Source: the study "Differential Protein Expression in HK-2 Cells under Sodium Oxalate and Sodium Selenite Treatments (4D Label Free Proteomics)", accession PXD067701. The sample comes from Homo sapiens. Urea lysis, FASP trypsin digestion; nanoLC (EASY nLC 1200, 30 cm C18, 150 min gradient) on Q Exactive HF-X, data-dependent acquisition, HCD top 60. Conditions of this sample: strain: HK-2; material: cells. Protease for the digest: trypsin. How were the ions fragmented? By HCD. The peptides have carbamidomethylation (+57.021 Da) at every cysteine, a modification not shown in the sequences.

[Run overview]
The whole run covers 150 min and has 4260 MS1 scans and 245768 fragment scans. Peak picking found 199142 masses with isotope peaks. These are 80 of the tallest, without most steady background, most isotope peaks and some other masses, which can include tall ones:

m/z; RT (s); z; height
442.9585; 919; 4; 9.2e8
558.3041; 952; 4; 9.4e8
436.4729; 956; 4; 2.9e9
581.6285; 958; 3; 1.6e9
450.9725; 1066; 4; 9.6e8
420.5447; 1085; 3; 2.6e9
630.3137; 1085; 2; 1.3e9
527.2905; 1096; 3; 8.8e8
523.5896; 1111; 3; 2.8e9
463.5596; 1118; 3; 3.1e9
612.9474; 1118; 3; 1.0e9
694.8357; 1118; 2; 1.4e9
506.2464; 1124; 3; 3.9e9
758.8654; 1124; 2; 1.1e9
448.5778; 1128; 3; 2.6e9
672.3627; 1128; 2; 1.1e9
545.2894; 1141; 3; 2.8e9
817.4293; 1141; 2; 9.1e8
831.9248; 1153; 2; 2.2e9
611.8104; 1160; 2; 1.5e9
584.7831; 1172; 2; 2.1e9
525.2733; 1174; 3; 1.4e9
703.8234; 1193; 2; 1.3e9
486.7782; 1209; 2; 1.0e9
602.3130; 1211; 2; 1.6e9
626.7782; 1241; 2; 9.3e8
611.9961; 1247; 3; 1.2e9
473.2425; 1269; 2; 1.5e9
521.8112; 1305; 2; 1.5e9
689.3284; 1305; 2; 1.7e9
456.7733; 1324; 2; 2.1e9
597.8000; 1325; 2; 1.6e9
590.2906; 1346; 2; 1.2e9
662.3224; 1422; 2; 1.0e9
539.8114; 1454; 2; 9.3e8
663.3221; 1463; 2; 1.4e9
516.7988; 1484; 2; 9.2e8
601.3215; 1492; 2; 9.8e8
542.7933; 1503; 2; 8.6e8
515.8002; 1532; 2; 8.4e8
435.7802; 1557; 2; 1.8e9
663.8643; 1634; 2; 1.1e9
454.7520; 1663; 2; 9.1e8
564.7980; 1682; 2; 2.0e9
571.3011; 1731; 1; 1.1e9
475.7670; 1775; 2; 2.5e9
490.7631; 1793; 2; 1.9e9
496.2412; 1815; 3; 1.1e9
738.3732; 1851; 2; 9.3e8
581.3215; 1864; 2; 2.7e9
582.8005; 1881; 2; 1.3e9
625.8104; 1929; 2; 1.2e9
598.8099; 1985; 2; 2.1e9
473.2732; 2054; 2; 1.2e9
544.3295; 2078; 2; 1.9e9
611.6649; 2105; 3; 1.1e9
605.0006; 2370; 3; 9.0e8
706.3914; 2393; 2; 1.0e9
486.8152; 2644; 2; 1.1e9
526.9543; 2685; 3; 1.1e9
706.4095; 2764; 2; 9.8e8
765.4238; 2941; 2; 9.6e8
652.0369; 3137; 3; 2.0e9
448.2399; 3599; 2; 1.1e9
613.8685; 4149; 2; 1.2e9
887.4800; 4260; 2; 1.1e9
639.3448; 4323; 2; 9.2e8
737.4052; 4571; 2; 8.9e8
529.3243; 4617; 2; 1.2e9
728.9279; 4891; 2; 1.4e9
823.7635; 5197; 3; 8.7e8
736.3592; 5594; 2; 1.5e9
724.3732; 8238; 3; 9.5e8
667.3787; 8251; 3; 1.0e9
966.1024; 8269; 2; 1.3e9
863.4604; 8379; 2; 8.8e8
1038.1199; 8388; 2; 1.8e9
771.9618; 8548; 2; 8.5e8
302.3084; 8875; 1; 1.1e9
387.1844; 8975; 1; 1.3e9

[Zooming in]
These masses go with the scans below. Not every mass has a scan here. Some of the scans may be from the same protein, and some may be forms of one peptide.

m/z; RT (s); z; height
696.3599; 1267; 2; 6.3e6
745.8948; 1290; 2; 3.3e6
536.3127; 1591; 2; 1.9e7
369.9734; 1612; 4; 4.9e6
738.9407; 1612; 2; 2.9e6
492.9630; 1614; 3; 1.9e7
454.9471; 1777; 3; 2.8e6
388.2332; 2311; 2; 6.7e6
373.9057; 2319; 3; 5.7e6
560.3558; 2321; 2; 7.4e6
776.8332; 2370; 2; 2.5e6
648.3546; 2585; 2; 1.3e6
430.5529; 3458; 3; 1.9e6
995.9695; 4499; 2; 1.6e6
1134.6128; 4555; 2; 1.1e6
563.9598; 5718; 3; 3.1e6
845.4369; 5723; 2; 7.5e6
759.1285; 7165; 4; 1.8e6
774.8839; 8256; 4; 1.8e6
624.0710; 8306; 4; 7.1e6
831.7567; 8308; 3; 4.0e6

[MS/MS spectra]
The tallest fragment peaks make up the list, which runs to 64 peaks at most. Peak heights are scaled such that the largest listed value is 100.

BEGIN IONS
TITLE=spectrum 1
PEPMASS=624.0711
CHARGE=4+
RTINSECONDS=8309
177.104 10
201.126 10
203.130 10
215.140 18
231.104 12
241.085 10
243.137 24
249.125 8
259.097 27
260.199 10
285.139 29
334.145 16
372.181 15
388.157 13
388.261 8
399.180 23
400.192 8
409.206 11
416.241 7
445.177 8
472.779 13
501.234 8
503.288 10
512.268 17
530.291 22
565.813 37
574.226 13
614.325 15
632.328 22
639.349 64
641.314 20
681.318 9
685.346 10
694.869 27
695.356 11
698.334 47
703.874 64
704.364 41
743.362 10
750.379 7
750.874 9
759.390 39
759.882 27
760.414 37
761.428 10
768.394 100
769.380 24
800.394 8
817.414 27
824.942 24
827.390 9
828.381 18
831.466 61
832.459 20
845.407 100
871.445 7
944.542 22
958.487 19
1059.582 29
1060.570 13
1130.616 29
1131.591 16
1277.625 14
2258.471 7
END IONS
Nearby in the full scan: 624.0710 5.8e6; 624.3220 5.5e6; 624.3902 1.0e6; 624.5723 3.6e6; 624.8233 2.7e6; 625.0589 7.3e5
Best hit: FHNLEGFLEEFADIAKEDQIK
Assignment confidence: 0.99
From: Chromodomain-helicase-DNA-binding protein 4 (CHD4, Q14839)
What each peak is: int. EE-H2O (241.085), y4-H2O(2+) (243.137), int. EE (259.097), y2 (260.199), b2 (285.139), int. EGF (334.145), int. LEE (372.181), y3 (388.261), b3 (399.180), y7(2+) (416.241), y8(2+) (472.779), int. KEDQ (501.234), y4 (503.288), b4 (512.268), y9(2+) (530.291), y10(2+) (565.813), y5-H2O (614.325), y5 (632.328), y11(2+) (639.349), b5 (641.314), b6-NH3 (681.318), y12-H2O(2+) (694.869), y12-NH3(2+) (695.356), b6 (698.334), y12(2+) (703.874), y13-H2O(2+) (759.390), y13-NH3(2+) (759.882), y13(2+) (768.394), a7 (817.414), y14(2+) (824.942), b7-H2O (827.390), b7-NH3 (828.381), y7 (831.466), b7 (845.407), y8 (944.542), b8 (958.487), y9 (1059.582), y10 (1130.616)

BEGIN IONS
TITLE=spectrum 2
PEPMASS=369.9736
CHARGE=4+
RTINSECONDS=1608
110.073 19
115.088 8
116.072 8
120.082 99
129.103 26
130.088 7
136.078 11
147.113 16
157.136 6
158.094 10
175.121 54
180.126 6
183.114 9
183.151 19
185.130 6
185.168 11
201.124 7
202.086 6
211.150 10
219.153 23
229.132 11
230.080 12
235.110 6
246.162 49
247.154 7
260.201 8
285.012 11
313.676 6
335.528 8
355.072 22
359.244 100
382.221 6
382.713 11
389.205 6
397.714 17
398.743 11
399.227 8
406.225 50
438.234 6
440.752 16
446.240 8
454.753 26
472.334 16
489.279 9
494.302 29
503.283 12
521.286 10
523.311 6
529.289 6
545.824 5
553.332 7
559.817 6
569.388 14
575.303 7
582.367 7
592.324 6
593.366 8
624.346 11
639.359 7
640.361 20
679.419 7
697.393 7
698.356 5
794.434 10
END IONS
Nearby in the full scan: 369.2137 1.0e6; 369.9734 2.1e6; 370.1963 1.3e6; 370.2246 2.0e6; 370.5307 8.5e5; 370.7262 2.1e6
Best hit: NDKDKPLPPLLAR
Assignment confidence: 0.99
From: Chromodomain-helicase-DNA-binding protein 4 (CHD4, Q14839)
What each peak is: y1-NH3 (158.094), y1 (175.121), y3(2+) (180.126), a2 (202.086), y2-NH3 (229.132), b2 (230.080), y2 (246.162), y3 (359.244), b7-NH3(2+) (397.714), b7(2+) (406.225), b8-NH3(2+) (446.240), b8(2+) (454.753), y4 (472.334), b9(2+) (503.283), b10(2+) (559.817), y5 (569.388), b6 (698.356)

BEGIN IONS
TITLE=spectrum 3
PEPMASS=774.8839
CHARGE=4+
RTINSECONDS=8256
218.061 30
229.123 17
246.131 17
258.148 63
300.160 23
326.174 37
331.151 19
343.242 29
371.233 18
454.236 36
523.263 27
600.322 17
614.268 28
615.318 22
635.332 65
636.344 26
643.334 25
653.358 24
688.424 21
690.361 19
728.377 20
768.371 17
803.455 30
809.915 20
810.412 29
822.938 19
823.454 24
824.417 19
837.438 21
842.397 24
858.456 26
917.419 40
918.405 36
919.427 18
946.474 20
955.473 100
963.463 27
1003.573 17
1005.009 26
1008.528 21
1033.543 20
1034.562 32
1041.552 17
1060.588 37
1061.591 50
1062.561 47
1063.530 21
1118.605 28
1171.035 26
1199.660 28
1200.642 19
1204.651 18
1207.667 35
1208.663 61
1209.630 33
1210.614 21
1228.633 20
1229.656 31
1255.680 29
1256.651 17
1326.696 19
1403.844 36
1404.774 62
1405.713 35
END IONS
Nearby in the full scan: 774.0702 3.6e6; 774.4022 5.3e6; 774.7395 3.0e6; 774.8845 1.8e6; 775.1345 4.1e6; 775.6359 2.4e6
Best hit: GCLAGALLGDCVGSFYEAHDTVDLTSVLR
Assignment confidence: 0.90
From: ADP-ribosylhydrolase ARH3 (ADPRS, Q9NX46)
What each peak is: b2 (218.061), b7 (643.334), y6 (688.424), y13(2+) (728.377), y7 (803.455), y14(2+) (809.915), y14(2+)+i (810.412), y17-H2O(2+) (946.474), y17(2+) (955.473), y9 (1003.573), y18(2+) (1005.009), y10 (1118.605), y21(2+) (1171.035), y11 (1255.680), y12 (1326.696)

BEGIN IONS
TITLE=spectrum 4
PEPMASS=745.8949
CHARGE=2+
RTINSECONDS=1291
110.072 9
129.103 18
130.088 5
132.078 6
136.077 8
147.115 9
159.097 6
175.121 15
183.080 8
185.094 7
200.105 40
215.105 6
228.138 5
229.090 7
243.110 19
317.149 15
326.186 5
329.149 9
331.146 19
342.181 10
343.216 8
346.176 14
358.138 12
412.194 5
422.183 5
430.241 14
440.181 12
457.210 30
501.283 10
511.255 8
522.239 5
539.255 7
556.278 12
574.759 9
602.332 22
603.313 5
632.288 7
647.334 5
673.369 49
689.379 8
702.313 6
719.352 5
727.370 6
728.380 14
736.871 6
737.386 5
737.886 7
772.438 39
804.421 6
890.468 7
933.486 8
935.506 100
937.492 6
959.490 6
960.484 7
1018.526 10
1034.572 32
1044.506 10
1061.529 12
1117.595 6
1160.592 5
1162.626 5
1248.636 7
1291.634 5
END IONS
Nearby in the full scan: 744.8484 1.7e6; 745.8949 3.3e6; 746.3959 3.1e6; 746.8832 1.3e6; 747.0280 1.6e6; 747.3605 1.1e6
Best hit: VDNQVYVATASPAR
Assignment confidence: 0.99
From: Omega-amidase NIT2 (NIT2, Q9NQR4)
What each peak is: imm. Y (136.077), y1 (175.121), int. SP (185.094), b2 (215.105), int. QV (228.138), int. NQ (243.110), y3-NH3 (326.186), b3 (329.149), int. NQV (342.181), y3 (343.216), int. DNQ (358.138), y4 (430.241), b4-NH3 (440.181), b4 (457.210), y5 (501.283), b5-NH3 (539.255), b5 (556.278), y6 (602.332), y7 (673.369), b6-NH3 (702.313), y8 (772.438), y9 (935.506), y10 (1034.572), b10-NH3 (1044.506), b10 (1061.529), y11 (1162.626)

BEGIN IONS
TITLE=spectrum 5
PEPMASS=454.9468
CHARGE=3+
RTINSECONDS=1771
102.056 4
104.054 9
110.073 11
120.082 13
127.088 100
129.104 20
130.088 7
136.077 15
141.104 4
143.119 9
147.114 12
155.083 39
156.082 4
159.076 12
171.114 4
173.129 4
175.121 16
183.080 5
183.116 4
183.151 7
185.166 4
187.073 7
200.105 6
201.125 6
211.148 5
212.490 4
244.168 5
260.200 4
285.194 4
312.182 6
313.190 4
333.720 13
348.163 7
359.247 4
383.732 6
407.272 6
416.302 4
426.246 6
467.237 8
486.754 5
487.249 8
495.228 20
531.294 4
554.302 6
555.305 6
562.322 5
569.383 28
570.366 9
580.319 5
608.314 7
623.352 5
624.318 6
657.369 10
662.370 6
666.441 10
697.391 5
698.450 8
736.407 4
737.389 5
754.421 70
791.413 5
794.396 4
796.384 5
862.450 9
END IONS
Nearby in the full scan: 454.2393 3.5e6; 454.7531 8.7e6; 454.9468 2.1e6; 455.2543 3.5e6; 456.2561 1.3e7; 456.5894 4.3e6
Against scan 2, the neutral mass is about 114.05 Da lighter. Recurring here: scan 2's y1, y3 and y5.
Best hit: DKDKPLPPLLAR
Assignment confidence: 0.50
From: Chromodomain-helicase-DNA-binding protein 4 (CHD4, Q14839), if the peptide is right
What each peak is: y1 (175.121), y5(2+) (285.194), y6(2+) (333.720), y3 (359.247), b4 (487.249), y5 (569.383), y6 (666.441), b6 (697.391)

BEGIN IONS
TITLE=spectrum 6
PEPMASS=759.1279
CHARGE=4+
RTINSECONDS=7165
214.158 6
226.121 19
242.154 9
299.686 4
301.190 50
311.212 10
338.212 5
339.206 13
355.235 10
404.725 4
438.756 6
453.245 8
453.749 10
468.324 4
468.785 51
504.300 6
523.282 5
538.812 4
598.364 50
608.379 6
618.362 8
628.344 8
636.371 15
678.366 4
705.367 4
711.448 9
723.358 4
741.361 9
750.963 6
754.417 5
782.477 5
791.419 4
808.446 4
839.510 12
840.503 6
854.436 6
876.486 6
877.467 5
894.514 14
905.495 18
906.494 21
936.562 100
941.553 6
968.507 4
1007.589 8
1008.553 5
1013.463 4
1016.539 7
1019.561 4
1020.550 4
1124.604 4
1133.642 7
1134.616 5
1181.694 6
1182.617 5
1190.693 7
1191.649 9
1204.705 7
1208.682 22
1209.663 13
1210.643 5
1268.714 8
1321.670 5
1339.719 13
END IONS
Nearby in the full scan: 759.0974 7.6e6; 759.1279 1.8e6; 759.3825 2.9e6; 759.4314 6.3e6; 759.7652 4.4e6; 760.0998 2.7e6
Best hit: GGGYESESAYPN[+0.9840]AELVFLEIHNIHVMR
Assignment confidence: 0.35
Next best: GGGYESESAYPNAELVFLEIHNIHVMR as its M+1 isotope 0.05
A deamidated peptide is hard to tell from a heavier isotope of the unmodified one.
From: Phosphatidylinositol-3-phosphate phosphatase MTMR1 (MTMR1, Q13613), if the peptide is right
What each peak is (first sequence): y7(2+) (453.749), y17(3+) (678.366), y12(2+) (754.417), y16(2+) (968.507), y8 (1019.561)

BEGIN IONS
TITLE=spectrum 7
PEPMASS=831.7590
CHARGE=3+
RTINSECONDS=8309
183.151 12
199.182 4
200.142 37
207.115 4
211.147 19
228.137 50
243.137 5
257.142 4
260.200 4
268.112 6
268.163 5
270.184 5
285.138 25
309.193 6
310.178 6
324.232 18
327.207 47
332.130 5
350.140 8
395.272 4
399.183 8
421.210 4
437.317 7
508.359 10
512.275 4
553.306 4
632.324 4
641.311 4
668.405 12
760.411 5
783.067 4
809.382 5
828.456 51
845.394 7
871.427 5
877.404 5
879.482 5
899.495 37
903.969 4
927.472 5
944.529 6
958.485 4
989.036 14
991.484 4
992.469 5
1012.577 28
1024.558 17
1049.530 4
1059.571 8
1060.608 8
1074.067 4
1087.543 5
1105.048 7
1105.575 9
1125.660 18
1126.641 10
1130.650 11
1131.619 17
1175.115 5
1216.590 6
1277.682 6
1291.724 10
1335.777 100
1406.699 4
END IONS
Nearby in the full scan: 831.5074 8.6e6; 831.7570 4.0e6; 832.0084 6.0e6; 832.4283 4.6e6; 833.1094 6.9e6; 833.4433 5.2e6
Same neutral mass as scan 1, in a different charge state and at about the same time. Shared peaks include scan 1's b3, b5, b7, b8, y2, y5, y8 and y9.
Best hit: FHNLEGFLEEFADIAKEDQIK
Assignment confidence: 0.90
From: Chromodomain-helicase-DNA-binding protein 4 (CHD4, Q14839)
What each peak is: y4-H2O(2+) (243.137), a2 (257.142), y2 (260.200), b2 (285.138), b3 (399.183), y5 (632.324), b5 (641.311), y6 (760.411), b7 (845.394), y8 (944.529), b8 (958.485), y17(2+) (991.484), y9 (1059.571), y19(2+) (1105.048), y11 (1277.682), y12 (1406.699)

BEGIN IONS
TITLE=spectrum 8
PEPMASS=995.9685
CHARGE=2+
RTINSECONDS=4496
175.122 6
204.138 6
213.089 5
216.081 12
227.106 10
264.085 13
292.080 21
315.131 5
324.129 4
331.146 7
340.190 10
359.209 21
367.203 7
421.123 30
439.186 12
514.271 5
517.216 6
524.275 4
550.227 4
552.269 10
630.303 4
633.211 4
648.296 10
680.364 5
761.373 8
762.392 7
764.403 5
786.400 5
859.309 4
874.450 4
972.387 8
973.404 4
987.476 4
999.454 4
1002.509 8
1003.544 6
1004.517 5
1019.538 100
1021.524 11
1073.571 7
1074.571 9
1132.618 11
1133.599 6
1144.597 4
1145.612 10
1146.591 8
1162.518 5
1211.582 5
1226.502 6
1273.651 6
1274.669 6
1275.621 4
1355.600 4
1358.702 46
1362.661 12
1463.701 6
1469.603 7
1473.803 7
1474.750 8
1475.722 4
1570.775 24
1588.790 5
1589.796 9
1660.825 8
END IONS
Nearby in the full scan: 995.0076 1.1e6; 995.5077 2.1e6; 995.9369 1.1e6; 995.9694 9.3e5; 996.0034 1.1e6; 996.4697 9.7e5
Best hit: CMEPDPEIPSAFNSLQR
Assignment confidence: 0.90
From: ADP-ribosylhydrolase ARH3 (ADPRS, Q9NX46)
What each peak is: y1 (175.122), int. PD (213.089), int. EP (227.106), a2 (264.085), b2 (292.080), int. PEI (340.190), b3 (421.123), int. EPDP (439.186), int. PEIPS (524.275), int. PDPEI (552.269), b5 (633.211), y6 (764.403), b7 (859.309), b8 (972.387), y9-NH3 (1002.509), y9 (1019.538), y10 (1132.618), y12 (1358.702), y14 (1570.775)
Probably mixed in: AMQADISQAAQILSSDPSR, charge 2, m/z 995.01; its peaks: b3 (331.146), y3 (359.209), y6 (648.296), y10 (1073.571), y11 (1144.597)

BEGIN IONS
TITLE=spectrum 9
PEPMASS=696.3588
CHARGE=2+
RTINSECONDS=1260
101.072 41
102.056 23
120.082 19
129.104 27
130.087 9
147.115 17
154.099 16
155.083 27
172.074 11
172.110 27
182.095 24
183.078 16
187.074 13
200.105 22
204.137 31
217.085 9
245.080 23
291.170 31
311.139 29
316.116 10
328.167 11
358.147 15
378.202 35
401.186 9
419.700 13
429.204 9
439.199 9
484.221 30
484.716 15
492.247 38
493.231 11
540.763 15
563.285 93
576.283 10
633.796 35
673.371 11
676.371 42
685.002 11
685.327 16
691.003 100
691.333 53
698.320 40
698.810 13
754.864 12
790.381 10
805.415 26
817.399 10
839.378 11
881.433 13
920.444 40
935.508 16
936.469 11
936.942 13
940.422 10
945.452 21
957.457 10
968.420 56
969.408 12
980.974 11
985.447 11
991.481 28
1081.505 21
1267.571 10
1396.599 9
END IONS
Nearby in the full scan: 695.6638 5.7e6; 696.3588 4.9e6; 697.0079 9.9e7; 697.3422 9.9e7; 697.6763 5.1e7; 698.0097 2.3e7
Best hit: DNQVYVATASPAR
Assignment confidence: 0.30
From: Omega-amidase NIT2 (NIT2, Q9NQR4), if the peptide is right
What each peak is: imm. Q (101.072), y8-NH3(2+) (378.202), b4-H2O (439.199), y7 (673.371), b7 (790.381), y9 (935.508)

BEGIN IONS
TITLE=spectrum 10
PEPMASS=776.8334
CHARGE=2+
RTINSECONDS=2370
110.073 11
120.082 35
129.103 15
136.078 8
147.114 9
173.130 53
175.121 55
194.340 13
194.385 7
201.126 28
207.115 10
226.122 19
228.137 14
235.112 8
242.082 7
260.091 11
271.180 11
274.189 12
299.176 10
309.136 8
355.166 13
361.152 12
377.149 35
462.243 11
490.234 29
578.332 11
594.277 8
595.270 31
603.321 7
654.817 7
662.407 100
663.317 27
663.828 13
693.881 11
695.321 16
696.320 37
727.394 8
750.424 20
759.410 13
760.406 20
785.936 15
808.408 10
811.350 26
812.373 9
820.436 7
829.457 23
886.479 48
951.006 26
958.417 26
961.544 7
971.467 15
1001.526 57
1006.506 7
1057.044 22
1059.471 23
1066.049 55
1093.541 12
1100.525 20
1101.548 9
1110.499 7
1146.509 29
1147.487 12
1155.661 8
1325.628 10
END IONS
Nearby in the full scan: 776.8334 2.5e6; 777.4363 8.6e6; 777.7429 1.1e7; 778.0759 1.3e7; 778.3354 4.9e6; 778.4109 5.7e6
Best hit: GDSFSTFDTPYCR
Assignment confidence: 0.99
From: Omega-amidase NIT2 (NIT2, Q9NQR4)
What each peak is: imm. F (120.082), imm. Y (136.078), y1 (175.121), b3-H2O (242.082), b3 (260.091), y4 (595.270), y5 (696.320), y6 (811.350), y7 (958.417), y8 (1059.471), y9 (1146.509)

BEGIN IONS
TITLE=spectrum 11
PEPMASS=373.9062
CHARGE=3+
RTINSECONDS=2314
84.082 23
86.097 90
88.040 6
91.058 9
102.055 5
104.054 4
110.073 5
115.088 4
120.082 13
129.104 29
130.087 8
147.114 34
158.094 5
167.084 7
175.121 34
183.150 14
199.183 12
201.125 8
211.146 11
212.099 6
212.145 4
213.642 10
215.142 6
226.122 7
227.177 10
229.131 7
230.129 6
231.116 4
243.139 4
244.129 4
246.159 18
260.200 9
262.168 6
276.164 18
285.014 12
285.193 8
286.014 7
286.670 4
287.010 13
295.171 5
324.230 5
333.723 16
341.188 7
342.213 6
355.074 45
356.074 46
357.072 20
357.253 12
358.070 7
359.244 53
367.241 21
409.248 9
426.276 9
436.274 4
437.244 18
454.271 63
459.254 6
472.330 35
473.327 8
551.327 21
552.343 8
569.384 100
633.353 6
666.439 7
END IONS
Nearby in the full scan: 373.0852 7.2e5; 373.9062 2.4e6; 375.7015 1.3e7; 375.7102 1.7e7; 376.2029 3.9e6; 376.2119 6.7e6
Relative to scan 2, the neutral mass is about 357.17 Da lighter. Shared peaks include scan 2's y1, y2, y3, y4 and y5. Shifted by that mass, divided by the ion's charge: scan 2's b6 to 341.188 (b3 here), b8(2+) to 276.164 (b5(2+) here).
Best hit: DKPLPPLLAR
Assignment confidence: 0.98
From: Chromodomain-helicase-DNA-binding protein 4 (CHD4, Q14839) (or a close relative)
What each peak is: imm. K-NH3 (84.082), imm. L/I (86.097), a1 (88.040), y1-NH3 (158.094), y1 (175.121), int. PL-CO (183.150), int. LL-CO (199.183), int. PL (211.146), b2-H2O (226.122), int. LL (227.177), y2-NH3 (229.131), b2 (244.129), y2 (246.159), b5(2+) (276.164), y5(2+) (285.193), int. PLL (324.230), y6(2+) (333.723), b3 (341.188), y3-NH3 (342.213), y3 (359.244), a4 (426.276), b4-NH3 (437.244), b4 (454.271), y4 (472.330), b5 (551.327), y5 (569.384), y6 (666.439)

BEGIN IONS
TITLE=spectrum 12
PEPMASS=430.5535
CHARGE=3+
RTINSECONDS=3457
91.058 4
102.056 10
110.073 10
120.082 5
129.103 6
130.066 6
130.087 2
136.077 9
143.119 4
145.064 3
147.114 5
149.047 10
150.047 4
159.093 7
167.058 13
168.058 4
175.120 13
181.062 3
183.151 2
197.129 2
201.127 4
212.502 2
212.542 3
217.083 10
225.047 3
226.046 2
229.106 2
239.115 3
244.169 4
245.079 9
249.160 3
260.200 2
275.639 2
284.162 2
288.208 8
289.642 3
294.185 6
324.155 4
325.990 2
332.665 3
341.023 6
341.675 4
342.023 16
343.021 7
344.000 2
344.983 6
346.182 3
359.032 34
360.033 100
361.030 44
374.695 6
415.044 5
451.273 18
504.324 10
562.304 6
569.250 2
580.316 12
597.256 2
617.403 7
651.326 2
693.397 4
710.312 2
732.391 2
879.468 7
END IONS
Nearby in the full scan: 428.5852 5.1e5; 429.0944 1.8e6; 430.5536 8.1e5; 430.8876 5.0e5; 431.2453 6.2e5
Best hit: DGTHWLEYIR
Assignment confidence: 0.99
From: Phosphatidylinositol-3-phosphate phosphatase MTMR1 (MTMR1, Q13613)
What each peak is: imm. E (102.056), imm. H (110.073), imm. Y (136.077), a2 (145.064), imm. W (159.093), y1 (175.120), y2 (288.208), y3 (451.273), y4-H2O (562.304), a5 (569.250), y4 (580.316), b5 (597.256), y5 (693.397), b6 (710.312), y6 (879.468)

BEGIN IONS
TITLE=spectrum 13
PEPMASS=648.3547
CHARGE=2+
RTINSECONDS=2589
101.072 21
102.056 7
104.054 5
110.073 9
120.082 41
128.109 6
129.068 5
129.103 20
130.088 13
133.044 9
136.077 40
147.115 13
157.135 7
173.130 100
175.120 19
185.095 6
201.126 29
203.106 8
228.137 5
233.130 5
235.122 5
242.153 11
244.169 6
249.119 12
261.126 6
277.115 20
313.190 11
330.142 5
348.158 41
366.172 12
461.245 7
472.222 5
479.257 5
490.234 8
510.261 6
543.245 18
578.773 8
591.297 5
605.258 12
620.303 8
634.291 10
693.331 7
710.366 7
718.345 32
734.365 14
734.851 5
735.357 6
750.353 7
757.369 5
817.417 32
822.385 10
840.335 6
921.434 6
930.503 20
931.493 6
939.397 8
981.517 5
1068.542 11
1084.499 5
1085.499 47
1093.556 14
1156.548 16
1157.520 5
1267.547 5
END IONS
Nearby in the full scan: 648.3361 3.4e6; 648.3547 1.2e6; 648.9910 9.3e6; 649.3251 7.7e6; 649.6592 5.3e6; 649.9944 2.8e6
Best hit: GAVSGTLTVTDFK
Assignment confidence: 0.70
From: Phosphatidylinositol-3-phosphate phosphatase MTMR1 (MTMR1, Q13613), if the peptide is right
What each peak is: a2 (101.072), imm. F (120.082), b2 (129.068), y1-H2O (129.103), y1-NH3 (130.088), y1 (147.115), b3 (228.137), y4 (510.261), y6 (710.366), y9 (981.517), y10 (1068.542)

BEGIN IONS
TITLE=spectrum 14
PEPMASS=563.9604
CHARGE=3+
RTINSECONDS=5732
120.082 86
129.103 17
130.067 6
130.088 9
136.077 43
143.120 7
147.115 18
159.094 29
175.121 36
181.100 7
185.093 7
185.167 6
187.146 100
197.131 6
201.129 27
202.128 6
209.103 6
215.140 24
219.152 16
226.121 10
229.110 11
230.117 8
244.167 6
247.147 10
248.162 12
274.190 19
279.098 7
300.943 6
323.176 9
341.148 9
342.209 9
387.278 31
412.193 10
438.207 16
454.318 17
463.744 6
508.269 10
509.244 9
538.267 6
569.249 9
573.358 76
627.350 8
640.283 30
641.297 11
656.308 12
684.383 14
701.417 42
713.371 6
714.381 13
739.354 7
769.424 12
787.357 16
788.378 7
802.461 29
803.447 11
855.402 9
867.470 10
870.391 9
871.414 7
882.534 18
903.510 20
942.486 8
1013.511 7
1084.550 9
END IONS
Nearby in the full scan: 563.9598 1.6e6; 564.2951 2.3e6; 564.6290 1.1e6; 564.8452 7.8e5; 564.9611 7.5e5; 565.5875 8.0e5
Best hit: MPPQDAFTTQWLVR
Assignment confidence: 0.99
From: Chromodomain-helicase-DNA-binding protein 4 (CHD4, Q14839) (or a close relative)
What each peak is: imm. F (120.082), imm. W (159.094), y1 (175.121), int. PQ (226.121), int. TQ (230.117), y2 (274.190), int. PPQ (323.176), int. PQD (341.148), y3 (387.278), int. PPQD (438.207), int. PPQDA (509.244), b5 (569.249), y4 (573.358), b6 (640.283), int. PPQDAF (656.308), y5-NH3 (684.383), y5 (701.417), b7 (787.357), y6 (802.461), b8-H2O (870.391), y7 (903.510)

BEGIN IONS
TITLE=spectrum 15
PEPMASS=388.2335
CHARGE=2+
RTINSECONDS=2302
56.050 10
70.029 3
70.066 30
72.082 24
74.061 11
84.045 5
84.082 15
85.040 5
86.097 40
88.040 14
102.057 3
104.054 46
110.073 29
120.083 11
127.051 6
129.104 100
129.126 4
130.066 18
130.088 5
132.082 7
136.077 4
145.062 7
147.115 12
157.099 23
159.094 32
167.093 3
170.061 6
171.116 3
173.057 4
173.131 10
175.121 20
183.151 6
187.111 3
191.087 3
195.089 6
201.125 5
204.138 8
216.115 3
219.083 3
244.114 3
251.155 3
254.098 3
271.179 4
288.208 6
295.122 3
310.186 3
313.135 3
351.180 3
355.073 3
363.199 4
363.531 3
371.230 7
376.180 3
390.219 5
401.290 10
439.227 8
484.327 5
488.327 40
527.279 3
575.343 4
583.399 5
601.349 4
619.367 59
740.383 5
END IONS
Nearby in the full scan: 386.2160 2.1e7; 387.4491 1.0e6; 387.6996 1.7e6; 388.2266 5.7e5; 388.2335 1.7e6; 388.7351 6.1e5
Best hit: GVMSLIR
Assignment confidence: 0.95
From: Chromodomain-helicase-DNA-binding protein 4 (CHD4, Q14839) (or a close relative)
What each peak is: imm. V (72.082), imm. L/I (86.097), imm. M (104.054), a2 (129.104), b2 (157.099), int. SL-CO (173.131), y1 (175.121), int. MS-CO (191.087), int. SL (201.125), int. MS (219.083), y2-NH3 (271.179), y2 (288.208), y5(2+) (310.186), y3 (401.290), y4 (488.327), b6 (601.349), y5 (619.367)

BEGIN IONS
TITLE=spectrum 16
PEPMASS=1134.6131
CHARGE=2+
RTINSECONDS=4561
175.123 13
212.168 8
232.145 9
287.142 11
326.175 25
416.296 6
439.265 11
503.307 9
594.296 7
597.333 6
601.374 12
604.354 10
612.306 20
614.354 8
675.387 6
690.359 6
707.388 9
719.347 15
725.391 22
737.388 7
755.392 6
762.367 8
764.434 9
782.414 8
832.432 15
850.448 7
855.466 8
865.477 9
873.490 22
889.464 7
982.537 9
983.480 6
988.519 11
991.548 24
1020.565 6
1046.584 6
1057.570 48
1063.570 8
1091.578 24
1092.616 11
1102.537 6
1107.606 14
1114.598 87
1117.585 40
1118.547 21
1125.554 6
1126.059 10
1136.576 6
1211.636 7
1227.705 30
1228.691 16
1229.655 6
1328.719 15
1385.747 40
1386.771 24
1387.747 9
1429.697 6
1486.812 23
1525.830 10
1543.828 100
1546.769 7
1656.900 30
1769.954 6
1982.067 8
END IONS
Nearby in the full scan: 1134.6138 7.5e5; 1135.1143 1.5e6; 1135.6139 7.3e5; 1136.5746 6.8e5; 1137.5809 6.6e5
Best hit: TGQPDLLGTGTLGPSPTATGTLGR
Assignment confidence: 0.99
From: Protein eva-1 homolog B (EVA1B, Q9NVM1)
What each peak is: y1 (175.123), y2 (232.145), b3 (287.142), int. PDL (326.175), y5 (503.307), b6-H2O (594.296), int. PDLLGT (597.333), y6 (604.354), b6 (612.306), y13(2+) (614.354), y7 (675.387), b7-H2O (707.388), b7 (725.391), b8 (782.414), y9-H2O (855.466), y9 (873.490), y21-H2O(2+) (982.537), y21(2+) (991.548), y22-H2O(2+) (1046.584), y11 (1057.570), y12 (1114.598), b12-H2O (1136.576), b13 (1211.636), y13 (1227.705), y14 (1328.719), y15 (1385.747), y16 (1486.812), y17-H2O (1525.830), y17 (1543.828), y18 (1656.900), y19 (1769.954), y21 (1982.067)

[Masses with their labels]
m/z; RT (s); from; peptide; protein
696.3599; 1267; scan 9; DNQVYVATASPAR (only a guess); NIT2, if the peptide is right
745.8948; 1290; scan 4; VDNQVYVATASPAR; NIT2
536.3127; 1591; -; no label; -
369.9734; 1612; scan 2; NDKDKPLPPLLAR; CHD4
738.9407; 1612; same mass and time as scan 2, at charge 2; NDKDKPLPPLLAR; CHD4
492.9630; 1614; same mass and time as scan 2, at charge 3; NDKDKPLPPLLAR; CHD4
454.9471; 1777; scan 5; DKDKPLPPLLAR (uncertain); CHD4, if the peptide is right
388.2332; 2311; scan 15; GVMSLIR; CHD4 (or a close relative)
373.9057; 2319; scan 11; DKPLPPLLAR; CHD4 (or a close relative)
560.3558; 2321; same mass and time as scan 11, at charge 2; DKPLPPLLAR; CHD4 (or a close relative)
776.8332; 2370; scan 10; GDSFSTFDTPYCR; NIT2
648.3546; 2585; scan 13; GAVSGTLTVTDFK (uncertain); MTMR1, if the peptide is right
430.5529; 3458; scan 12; DGTHWLEYIR; MTMR1
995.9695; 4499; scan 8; CMEPDPEIPSAFNSLQR; ADPRS
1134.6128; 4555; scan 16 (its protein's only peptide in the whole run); TGQPDLLGTGTLGPSPTATGTLGR; EVA1B (rests on one peptide)
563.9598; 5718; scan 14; MPPQDAFTTQWLVR; CHD4 (or a close relative)
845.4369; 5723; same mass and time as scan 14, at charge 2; MPPQDAFTTQWLVR; CHD4 (or a close relative)
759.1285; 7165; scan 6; GGGYESESAYPN[+0.9840]AELVFLEIHNIHVMR (only a guess); MTMR1, if the peptide is right
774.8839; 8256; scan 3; GCLAGALLGDCVGSFYEAHDTVDLTSVLR; ADPRS
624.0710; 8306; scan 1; FHNLEGFLEEFADIAKEDQIK; CHD4
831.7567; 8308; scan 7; FHNLEGFLEEFADIAKEDQIK; CHD4

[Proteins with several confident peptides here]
- Scans 1, 2, 7, 11, 14 and 15: 5 peptides of Chromodomain-helicase-DNA-binding protein 4 (CHD4, Q14839). These scans cover residues 924-944, 1394-1406, 1433-1446 and 1497-1503 of its 1912 residues. 3 of the peptides could also come from a close relative. Scan 5 may belong here too.
- Scans 3 and 8: 2 peptides of ADP-ribosylhydrolase ARH3 (ADPRS, Q9NX46). These scans cover residues 25-53 and 287-303 of its 363 residues.
- Scans 4 and 10: 2 peptides of Omega-amidase NIT2 (NIT2, Q9NQR4). These scans cover residues 135-147 and 197-210 of its 276 residues. Scan 9 may belong here too.